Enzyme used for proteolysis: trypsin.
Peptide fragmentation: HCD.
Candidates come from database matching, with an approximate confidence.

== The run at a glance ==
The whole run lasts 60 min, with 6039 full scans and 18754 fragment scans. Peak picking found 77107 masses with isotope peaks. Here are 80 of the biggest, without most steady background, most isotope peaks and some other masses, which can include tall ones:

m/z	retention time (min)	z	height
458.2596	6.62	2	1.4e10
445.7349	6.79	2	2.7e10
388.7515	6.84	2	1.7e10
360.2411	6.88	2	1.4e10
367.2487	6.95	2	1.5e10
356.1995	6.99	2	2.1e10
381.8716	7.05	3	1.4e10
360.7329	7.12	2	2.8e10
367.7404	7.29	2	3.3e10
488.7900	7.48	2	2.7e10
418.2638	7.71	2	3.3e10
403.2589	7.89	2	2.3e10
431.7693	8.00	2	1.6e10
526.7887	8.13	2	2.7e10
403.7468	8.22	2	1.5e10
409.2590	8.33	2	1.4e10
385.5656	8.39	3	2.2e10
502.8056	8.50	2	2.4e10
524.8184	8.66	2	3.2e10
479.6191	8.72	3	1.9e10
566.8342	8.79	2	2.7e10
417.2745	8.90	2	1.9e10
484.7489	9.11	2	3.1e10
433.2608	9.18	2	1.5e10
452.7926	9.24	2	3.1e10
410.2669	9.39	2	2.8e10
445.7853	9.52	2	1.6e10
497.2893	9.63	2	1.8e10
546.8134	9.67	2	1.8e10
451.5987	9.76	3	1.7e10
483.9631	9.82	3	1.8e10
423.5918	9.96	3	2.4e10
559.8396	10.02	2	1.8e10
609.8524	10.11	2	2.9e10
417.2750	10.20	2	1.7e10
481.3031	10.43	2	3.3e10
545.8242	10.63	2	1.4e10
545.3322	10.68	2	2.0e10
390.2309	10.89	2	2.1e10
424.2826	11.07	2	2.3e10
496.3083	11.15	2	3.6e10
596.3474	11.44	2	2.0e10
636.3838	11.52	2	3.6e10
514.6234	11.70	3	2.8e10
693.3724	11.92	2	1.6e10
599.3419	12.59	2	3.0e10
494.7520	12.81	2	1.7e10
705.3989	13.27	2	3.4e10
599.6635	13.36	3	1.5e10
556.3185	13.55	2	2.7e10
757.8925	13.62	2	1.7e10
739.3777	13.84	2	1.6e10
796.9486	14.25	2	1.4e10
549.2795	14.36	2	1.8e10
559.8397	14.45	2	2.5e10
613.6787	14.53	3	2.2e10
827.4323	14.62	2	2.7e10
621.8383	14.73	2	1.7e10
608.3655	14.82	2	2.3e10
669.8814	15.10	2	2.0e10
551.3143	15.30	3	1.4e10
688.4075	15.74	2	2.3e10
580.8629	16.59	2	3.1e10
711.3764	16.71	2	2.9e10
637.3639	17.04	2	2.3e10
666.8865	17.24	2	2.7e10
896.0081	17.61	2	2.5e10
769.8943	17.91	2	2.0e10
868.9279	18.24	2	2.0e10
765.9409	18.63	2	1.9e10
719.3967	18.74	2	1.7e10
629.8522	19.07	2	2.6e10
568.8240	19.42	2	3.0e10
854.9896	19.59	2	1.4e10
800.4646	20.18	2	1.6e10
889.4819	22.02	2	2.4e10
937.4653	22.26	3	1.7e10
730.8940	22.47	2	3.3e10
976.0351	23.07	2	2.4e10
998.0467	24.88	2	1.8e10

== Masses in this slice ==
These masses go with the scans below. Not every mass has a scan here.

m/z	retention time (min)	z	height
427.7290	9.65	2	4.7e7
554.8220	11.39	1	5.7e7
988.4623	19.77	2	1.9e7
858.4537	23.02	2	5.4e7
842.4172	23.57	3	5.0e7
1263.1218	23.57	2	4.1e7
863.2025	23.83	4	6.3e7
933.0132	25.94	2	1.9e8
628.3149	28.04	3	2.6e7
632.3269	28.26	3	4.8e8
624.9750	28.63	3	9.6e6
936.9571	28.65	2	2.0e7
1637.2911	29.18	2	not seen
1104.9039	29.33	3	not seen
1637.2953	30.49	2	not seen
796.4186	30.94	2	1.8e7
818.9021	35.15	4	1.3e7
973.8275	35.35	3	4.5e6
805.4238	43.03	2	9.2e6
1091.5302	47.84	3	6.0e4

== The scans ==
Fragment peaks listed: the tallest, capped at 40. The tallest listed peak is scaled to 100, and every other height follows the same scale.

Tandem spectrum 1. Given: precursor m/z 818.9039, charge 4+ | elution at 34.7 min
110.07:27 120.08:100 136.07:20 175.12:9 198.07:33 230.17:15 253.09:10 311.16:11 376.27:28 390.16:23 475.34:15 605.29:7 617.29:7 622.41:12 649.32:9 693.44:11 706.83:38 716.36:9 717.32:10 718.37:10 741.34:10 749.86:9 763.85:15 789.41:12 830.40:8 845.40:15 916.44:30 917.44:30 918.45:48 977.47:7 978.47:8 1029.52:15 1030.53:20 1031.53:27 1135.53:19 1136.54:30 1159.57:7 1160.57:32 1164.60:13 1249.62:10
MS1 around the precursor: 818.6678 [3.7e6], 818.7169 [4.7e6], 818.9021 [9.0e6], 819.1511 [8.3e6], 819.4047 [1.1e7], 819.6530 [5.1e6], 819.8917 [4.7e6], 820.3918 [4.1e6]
Interpreted peaks:
ion	m/z
y1	376.27
y2	475.34
y3	622.41
y4	693.44
b3	617.29
b4	716.36
b5	845.40
b6	916.44
b7	1029.52
imm. F	120.08
imm. Y	136.07
intact tag	230.17
b6+i	917.44
Suggested sequence: [TMT6plex]-EEEVEALLAGQEDSNGC[Carbamidomethyl]INYEAFVK[TMT6plex] (fairly confident, 90%)

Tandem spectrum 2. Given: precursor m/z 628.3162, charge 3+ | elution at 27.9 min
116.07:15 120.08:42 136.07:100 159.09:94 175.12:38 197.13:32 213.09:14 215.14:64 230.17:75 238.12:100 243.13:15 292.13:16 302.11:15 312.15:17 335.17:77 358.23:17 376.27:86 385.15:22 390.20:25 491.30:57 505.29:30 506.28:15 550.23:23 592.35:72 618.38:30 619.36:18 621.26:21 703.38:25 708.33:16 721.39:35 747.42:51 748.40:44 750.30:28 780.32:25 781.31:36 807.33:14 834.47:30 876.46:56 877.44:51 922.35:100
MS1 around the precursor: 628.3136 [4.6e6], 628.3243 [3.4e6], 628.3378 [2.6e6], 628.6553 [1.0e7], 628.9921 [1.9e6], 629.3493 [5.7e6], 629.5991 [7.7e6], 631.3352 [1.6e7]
Interpreted peaks:
ion	m/z
y1	175.12
y6	781.31
b1	358.23
b2	505.29
b3	618.38
b4	747.42
b5	876.46
imm. F	120.08
intact tag	230.17
Suggested sequence: [TMT6plex]-QFLEELLTTQ[Deamidated]C[Carbamidomethyl]DR (leaning, 75%) or [TMT6plex]-QFLEELLTTQC[Carbamidomethyl]DR with an M+1 precursor (doubtful, 15%)
Deamidation and a 13C precursor both add about 1 Da.

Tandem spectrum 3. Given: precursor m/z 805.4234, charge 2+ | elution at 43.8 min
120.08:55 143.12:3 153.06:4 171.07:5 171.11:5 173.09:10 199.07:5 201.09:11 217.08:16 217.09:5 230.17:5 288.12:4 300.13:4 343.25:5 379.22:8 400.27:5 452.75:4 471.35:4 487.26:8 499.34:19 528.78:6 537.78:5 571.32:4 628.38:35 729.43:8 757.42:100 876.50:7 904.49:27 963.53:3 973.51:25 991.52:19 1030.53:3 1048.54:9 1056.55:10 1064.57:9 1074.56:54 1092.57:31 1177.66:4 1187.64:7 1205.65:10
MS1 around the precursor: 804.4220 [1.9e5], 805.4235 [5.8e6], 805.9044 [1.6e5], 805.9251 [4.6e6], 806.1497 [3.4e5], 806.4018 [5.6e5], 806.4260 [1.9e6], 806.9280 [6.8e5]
Interpreted peaks:
ion	m/z
b1	343.25
b2	400.27
b3	499.34
b4	628.38
b5	757.42
b6	904.49
b7	991.52
b8	1092.57
b9	1205.65
y2-H2O	217.08
y3-H2O	288.12
b7-H2O	973.51
b8-H2O	1074.56
b9-H2O	1187.64
a3	471.35
a5	729.43
a6	876.50
a7	963.53
a8	1064.57
a9	1177.66
internal-VA-CO	143.12
internal-VA	171.11
internal-AE-CO	173.09
internal-AE	201.09
imm. F	120.08
intact tag	230.17
Suggested sequence: [TMT6plex]-IGVEEFSTLVAES (confident, 99%)

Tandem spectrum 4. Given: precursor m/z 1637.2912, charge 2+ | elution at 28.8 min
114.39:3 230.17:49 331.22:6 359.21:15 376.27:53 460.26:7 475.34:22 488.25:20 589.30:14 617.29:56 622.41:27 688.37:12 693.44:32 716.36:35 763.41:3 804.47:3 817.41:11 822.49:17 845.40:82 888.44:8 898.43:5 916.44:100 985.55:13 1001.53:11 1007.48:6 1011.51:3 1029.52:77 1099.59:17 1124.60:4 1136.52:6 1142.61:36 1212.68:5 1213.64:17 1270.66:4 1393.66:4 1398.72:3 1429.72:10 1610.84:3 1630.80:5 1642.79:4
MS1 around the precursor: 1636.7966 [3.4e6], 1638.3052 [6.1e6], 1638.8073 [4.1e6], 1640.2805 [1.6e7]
Interpreted peaks:
ion	m/z
y1	376.27
y2	475.34
y3	622.41
y4	693.44
y5	822.49
y6	985.55
y7	1099.59
y8	1212.68
y10	1429.72
y12	1630.80
b1	359.21
b2	488.25
b3	617.29
b4	716.36
b5	845.40
b6	916.44
b7	1029.52
b8	1142.61
b9	1213.64
b10	1270.66
b11	1398.72
b13	1642.79
y5-H2O	804.47
b6-H2O	898.43
b7-H2O	1011.51
b8-H2O	1124.60
a1	331.22
a2	460.26
a3	589.30
a4	688.37
a5	817.41
a6	888.44
a7	1001.53
intact tag	230.17
Suggested sequence: [TMT6plex]-EEEVEALLAGQEDSNGC[Carbamidomethyl]INYEAFVK[TMT6plex] with an M+1 precursor (confident, 98%)

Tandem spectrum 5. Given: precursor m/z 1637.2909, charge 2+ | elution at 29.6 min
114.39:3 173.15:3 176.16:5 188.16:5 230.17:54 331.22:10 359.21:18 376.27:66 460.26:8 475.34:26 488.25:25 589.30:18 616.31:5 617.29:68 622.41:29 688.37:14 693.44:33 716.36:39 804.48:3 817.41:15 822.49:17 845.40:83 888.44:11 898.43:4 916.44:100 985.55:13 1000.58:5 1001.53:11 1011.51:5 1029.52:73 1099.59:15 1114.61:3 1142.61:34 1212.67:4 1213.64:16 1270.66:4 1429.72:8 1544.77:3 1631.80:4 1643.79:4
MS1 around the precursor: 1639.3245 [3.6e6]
Compared with scan 1, the neutral mass is about 0.98 Da heavier. The peaks in common include that scan's b4, b5, b6, b7, y1, y2, y3 and y4.
Interpreted peaks:
ion	m/z
y1	376.27
y2	475.34
y3	622.41
y4	693.44
y5	822.49
y6	985.55
y7	1099.59
y8	1212.67
y10	1429.72
b1	359.21
b2	488.25
b3	617.29
b4	716.36
b5	845.40
b6	916.44
b7	1029.52
b8	1142.61
b9	1213.64
b10	1270.66
y5-H2O	804.48
b6-H2O	898.43
b7-H2O	1011.51
a1	331.22
a2	460.26
a3	589.30
a4	688.37
a5	817.41
a6	888.44
a7	1001.53
a8	1114.61
intact tag	230.17
Suggested sequence: [TMT6plex]-EEEVEALLAGQEDSN[Deamidated]GC[Carbamidomethyl]INYEAFVK[TMT6plex] (fairly confident, 95%)

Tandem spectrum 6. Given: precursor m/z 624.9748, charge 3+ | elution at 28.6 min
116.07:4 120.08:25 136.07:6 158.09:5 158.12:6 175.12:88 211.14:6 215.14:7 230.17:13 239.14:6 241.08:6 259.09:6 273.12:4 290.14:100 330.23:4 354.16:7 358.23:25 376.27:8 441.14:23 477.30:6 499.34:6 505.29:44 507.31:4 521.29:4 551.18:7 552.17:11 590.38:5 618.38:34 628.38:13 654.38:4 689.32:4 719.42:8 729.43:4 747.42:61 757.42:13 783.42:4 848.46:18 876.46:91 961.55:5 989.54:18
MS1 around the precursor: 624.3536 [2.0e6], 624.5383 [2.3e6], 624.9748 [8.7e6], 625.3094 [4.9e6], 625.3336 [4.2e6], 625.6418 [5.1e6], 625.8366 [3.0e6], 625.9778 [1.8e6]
Interpreted peaks:
ion	m/z
y1	175.12
y2	290.14
y3	441.14
b1	358.23
b2	505.29
b3	618.38
b4	747.42
b5	876.46
b6	989.54
y1-NH3	158.09
y2-NH3	273.12
y4-H2O	551.18
y4-NH3	552.17
a1	330.23
a2	477.30
a3	590.38
a4	719.42
a5	848.46
a6	961.55
internal-LT	215.14
internal-EE-H2O	241.08
internal-EE	259.09
imm. F	120.08
intact tag	230.17
Suggested sequence: [TMT6plex]-QFLEELLTTQC[Trioxidation]DR (fairly confident, 90%)

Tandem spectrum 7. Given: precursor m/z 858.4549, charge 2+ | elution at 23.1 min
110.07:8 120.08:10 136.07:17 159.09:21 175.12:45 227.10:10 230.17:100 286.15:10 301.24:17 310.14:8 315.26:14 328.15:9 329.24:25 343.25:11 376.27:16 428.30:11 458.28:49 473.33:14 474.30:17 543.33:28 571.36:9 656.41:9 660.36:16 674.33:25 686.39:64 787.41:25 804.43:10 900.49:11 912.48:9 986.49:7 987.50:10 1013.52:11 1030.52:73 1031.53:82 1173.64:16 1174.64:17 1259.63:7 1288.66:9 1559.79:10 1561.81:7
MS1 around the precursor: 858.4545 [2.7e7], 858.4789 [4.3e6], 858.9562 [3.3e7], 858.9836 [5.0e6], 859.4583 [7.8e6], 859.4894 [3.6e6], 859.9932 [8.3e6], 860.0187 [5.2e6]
Interpreted peaks:
ion	m/z
y1	175.12
y6	804.43
y8	1030.52
b1	343.25
b2	458.28
b3	571.36
b4	686.39
b6	912.48
b7	1013.52
y2-NH3	286.15
y6-NH3	787.41
a1	315.26
internal-PE	227.10
internal-PET-H2O	310.14
internal-PET	328.15
imm. W	159.09
intact tag	230.17
y8+i	1031.53
Suggested sequence: [TMT6plex]-LDIDPETITWQR (confident, 99%)

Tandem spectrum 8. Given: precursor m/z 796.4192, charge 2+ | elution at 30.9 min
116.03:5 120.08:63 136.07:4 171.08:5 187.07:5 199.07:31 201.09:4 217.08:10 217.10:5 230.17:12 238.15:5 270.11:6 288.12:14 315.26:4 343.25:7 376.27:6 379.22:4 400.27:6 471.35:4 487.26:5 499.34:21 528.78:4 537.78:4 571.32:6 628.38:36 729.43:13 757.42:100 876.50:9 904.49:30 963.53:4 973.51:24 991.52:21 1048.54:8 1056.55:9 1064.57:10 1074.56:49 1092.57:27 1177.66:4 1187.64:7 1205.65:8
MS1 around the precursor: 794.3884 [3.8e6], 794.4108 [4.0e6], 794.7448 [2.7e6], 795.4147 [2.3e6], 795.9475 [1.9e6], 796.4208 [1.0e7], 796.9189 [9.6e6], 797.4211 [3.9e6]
Compared with scan 3, the neutral mass is about 18.01 Da lighter. Recurring here: that scan's b2, b3, b4, b5, b6, b7, b8 and b9.
Interpreted peaks:
ion	m/z
y2	217.08
y3	288.12
b1	343.25
b2	400.27
b3	499.34
b4	628.38
b5	757.42
b6	904.49
b7	991.52
b8	1092.57
b9	1205.65
y2-H2O	199.07
y3-H2O	270.11
b7-H2O	973.51
b8-H2O	1074.56
b9-H2O	1187.64
a1	315.26
a3	471.35
a5	729.43
a6	876.50
a7	963.53
a8	1064.57
a9	1177.66
internal-AE	201.09
imm. F	120.08
intact tag	230.17
Suggested sequence: [TMT6plex]-IGVEEFSTLVAES[Dehydrated] (tentative, 55%) or [TMT6plex]-IGVEEFSTLVAE[Dehydrated]S (doubtful, 35%)
Positional isomers that this scan does not fully resolve.

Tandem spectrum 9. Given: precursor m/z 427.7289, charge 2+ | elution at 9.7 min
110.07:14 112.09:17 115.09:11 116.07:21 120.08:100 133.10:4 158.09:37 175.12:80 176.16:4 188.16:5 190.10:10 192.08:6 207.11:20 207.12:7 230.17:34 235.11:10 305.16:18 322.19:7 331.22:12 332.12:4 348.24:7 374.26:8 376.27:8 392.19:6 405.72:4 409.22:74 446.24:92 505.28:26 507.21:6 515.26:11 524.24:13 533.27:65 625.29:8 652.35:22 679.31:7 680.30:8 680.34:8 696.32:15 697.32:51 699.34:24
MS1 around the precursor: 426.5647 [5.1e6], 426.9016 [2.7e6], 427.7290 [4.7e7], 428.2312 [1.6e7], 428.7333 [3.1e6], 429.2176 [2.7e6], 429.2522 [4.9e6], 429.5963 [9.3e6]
Interpreted peaks: -
Suggested sequence: unassigned

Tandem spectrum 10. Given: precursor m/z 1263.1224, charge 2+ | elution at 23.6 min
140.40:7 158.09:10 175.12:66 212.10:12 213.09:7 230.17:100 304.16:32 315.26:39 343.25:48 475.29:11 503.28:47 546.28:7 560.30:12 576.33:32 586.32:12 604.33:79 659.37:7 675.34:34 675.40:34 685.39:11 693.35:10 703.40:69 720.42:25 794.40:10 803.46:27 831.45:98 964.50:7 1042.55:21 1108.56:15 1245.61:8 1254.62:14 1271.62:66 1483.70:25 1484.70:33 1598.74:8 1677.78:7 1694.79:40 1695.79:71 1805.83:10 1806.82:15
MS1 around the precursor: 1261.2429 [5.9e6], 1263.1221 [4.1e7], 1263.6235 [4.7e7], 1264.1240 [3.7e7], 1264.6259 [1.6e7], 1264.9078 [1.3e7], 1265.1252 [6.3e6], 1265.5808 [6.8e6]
Interpreted peaks:
ion	m/z
y1	175.12
y2	304.16
y4	546.28
y5	693.35
y6	794.40
y8	964.50
y10	1108.56
y11	1271.62
y13	1483.70
y15	1694.79
b1	343.25
b2	503.28
b3	604.33
b4	703.40
b5	831.45
b7	1042.55
b9	1254.62
y1-NH3	158.09
y5-H2O	675.34
y15-NH3	1677.78
y16-NH3	1805.83
b3-H2O	586.32
b4-H2O	685.39
a1	315.26
a2	475.29
a3	576.33
a4	675.40
a5	803.46
internal-PN	212.10
internal-PD	213.09
intact tag	230.17
y13+i	1484.70
y15+i	1695.79
y16-NH3+i	1806.82
Suggested sequence: [TMT6plex]-IC[Carbamidomethyl]TVQPNPDYGSAVTFLEER (confident, 99%)

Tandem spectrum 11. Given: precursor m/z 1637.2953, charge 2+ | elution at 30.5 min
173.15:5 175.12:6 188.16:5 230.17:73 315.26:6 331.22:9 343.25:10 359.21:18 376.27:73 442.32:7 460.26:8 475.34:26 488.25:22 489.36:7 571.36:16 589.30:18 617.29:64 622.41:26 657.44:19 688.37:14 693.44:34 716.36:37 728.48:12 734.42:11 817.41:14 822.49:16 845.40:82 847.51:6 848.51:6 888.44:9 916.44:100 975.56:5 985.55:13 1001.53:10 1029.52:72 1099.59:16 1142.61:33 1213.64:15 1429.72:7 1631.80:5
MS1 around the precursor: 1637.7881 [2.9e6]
Interpreted peaks:
ion	m/z
y1	376.27
y2	475.34
y3	622.41
y4	693.44
y5	822.49
y6	985.55
y7	1099.59
y10	1429.72
b1	359.21
b2	488.25
b3	617.29
b4	716.36
b5	845.40
b6	916.44
b7	1029.52
b8	1142.61
b9	1213.64
a1	331.22
a2	460.26
a3	589.30
a4	688.37
a5	817.41
a6	888.44
a7	1001.53
intact tag	230.17
Suggested sequence: [TMT6plex]-EEEVEALLAGQEDSNGC[Carbamidomethyl]INYEAFVK[TMT6plex] with an M+1 precursor (fairly confident, 85%) or [TMT6plex]-EEEVEALLAGQEDSN[Deamidated]GC[Carbamidomethyl]INYEAFVK[TMT6plex] (doubtful, 15%)
Deamidation and a 13C precursor both add about 1 Da.

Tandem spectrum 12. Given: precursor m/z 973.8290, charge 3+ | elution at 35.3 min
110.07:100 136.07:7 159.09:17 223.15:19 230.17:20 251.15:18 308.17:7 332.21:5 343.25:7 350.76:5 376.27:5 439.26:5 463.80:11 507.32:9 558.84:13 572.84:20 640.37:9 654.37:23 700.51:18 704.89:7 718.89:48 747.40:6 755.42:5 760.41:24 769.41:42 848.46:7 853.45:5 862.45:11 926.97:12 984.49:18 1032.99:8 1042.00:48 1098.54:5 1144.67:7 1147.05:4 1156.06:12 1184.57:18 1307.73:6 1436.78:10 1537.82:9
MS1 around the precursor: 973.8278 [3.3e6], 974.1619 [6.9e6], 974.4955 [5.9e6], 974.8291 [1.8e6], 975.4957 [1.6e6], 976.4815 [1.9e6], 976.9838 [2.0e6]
Interpreted peaks:
ion	m/z
y4	439.26
b1	343.25
b2	700.51
b2(2+)	350.76
b4(2+)	463.80
b5(2+)	507.32
b6	1144.67
b6(2+)	572.84
b7	1307.73
b7(2+)	654.37
b8	1436.78
b8(2+)	718.89
b9	1537.82
b9(2+)	769.41
b10(2+)	862.45
b11(2+)	926.97
b12(2+)	984.49
b13(2+)	1042.00
b14(2+)	1098.54
b15(2+)	1156.06
b16(2+)	1184.57
b9-H2O(2+)	760.41
b10-H2O(2+)	853.45
b13-H2O(2+)	1032.99
b15-H2O(2+)	1147.05
internal-IH-CO	223.15
internal-IH	251.15
internal-GIH	308.17
imm. H	110.07
imm. Y	136.07
imm. W	159.09
intact tag	230.17
Suggested sequence: [TMT6plex]-LK[TMT6plex]PESMYETWEDDLDGIHIVA (confident, 99%)

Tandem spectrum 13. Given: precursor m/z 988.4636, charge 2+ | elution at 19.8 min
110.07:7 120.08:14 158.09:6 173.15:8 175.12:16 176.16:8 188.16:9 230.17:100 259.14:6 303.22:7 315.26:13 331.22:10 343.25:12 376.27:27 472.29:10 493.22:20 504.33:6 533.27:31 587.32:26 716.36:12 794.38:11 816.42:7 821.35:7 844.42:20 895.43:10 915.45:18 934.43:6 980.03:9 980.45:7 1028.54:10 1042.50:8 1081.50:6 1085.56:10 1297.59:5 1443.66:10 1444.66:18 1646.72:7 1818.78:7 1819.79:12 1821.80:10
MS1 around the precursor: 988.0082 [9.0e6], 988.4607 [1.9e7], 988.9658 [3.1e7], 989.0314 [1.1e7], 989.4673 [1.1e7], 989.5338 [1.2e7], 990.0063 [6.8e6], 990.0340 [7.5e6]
Interpreted peaks:
ion	m/z
y1	175.12
y4	493.22
y7	821.35
y8	934.43
y9	1081.50
y12	1443.66
b1	331.22
b3	533.27
b5	794.38
b6	895.43
b7	1042.50
y1-NH3	158.09
y2-NH3	259.14
a1	303.22
imm. F	120.08
intact tag	230.17
Suggested sequence: [TMT6plex]-TSDFNTFLAQEGC[Carbamidomethyl]TR (confident, 99%)

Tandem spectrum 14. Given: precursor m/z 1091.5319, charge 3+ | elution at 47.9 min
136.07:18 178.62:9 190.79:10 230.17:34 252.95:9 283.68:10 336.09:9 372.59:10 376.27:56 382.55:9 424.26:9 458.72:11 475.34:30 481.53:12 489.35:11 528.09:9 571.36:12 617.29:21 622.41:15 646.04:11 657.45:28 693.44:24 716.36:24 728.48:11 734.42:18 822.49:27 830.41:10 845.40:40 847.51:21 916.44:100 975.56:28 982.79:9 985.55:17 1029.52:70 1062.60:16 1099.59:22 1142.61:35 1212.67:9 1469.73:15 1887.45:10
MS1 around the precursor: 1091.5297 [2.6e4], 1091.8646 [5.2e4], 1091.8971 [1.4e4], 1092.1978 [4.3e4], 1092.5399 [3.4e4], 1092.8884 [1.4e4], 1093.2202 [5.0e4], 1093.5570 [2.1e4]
The same neutral mass as scan 1, at another charge, but 13 min later. Recurring here: scan 1's b4, b5, b6, b7, y1, y2, y3 and y4.
Interpreted peaks:
ion	m/z
y1	376.27
y2	475.34
y3	622.41
y4	693.44
y5	822.49
y6	985.55
y7	1099.59
y8	1212.67
b3	617.29
b4	716.36
b5	845.40
b6	916.44
b7	1029.52
b8	1142.61
imm. Y	136.07
intact tag	230.17
Suggested sequence: [TMT6plex]-EEEVEALLAGQEDSNGC[Carbamidomethyl]INYEAFVK[TMT6plex] (confident, 99%)

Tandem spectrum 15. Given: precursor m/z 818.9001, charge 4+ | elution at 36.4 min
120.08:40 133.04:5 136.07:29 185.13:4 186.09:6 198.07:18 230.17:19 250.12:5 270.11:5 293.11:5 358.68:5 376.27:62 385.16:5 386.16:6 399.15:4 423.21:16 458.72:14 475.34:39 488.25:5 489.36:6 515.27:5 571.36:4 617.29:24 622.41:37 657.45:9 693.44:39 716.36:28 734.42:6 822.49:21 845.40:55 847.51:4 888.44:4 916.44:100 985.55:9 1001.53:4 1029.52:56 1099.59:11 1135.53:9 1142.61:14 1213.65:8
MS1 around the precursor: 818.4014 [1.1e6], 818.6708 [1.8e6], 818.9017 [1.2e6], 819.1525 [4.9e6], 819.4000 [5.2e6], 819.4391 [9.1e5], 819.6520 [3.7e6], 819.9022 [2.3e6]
The same neutral mass as scan 14, in a different charge state, but 11 min earlier. The peaks in common include scan 14's b8, y1, y2, y3, y4, y5, y6 and y7.
Interpreted peaks:
ion	m/z
y1	376.27
y2	475.34
y3	622.41
y4	693.44
y5	822.49
y6	985.55
y7	1099.59
b2	488.25
b3	617.29
b4	716.36
b5	845.40
b6	916.44
b7	1029.52
b8	1142.61
b9	1213.65
a6	888.44
a7	1001.53
internal-AL	185.13
internal-GQ	186.09
internal-YE	293.11
imm. F	120.08
imm. C(cam)	133.04
imm. Y	136.07
intact tag	230.17
Suggested sequence: [TMT6plex]-EEEVEALLAGQEDSNGC[Carbamidomethyl]INYEAFVK[TMT6plex] (confident, 99%)

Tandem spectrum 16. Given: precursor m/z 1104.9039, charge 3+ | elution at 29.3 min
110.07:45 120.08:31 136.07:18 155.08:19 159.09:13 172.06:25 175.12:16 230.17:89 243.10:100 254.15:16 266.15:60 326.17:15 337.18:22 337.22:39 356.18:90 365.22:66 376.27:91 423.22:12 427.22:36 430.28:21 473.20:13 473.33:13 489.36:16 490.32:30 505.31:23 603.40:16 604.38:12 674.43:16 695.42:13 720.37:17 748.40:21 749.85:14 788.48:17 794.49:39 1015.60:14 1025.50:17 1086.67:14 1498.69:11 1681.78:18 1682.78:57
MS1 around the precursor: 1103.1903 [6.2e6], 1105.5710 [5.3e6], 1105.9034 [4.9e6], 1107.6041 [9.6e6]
Interpreted peaks: -
Suggested sequence: no reliable match

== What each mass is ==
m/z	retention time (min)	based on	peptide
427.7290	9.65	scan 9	unknown
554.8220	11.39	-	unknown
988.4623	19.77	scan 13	[TMT6plex]-TSDFNTFLAQEGC[Carbamidomethyl]TR
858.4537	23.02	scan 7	[TMT6plex]-LDIDPETITWQR
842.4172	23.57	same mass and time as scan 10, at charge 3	[TMT6plex]-IC[Carbamidomethyl]TVQPNPDYGSAVTFLEER
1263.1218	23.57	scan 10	[TMT6plex]-IC[Carbamidomethyl]TVQPNPDYGSAVTFLEER
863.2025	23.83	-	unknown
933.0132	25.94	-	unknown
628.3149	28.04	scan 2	[TMT6plex]-QFLEELLTTQ[Deamidated]C[Carbamidomethyl]DR (uncertain)
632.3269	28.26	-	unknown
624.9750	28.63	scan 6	[TMT6plex]-QFLEELLTTQC[Trioxidation]DR
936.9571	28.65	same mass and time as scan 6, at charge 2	[TMT6plex]-QFLEELLTTQC[Trioxidation]DR
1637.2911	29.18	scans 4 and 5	[TMT6plex]-EEEVEALLAGQEDSNGC[Carbamidomethyl]INYEAFVK[TMT6plex] with an M+1 precursor
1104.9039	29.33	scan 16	unknown
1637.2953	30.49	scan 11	[TMT6plex]-EEEVEALLAGQEDSNGC[Carbamidomethyl]INYEAFVK[TMT6plex] with an M+1 precursor
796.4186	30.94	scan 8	[TMT6plex]-IGVEEFSTLVAES[Dehydrated] (site uncertain)
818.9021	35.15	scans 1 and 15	[TMT6plex]-EEEVEALLAGQEDSNGC[Carbamidomethyl]INYEAFVK[TMT6plex]
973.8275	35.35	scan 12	[TMT6plex]-LK[TMT6plex]PESMYETWEDDLDGIHIVA
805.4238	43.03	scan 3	[TMT6plex]-IGVEEFSTLVAES
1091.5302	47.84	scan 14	[TMT6plex]-EEEVEALLAGQEDSNGC[Carbamidomethyl]INYEAFVK[TMT6plex]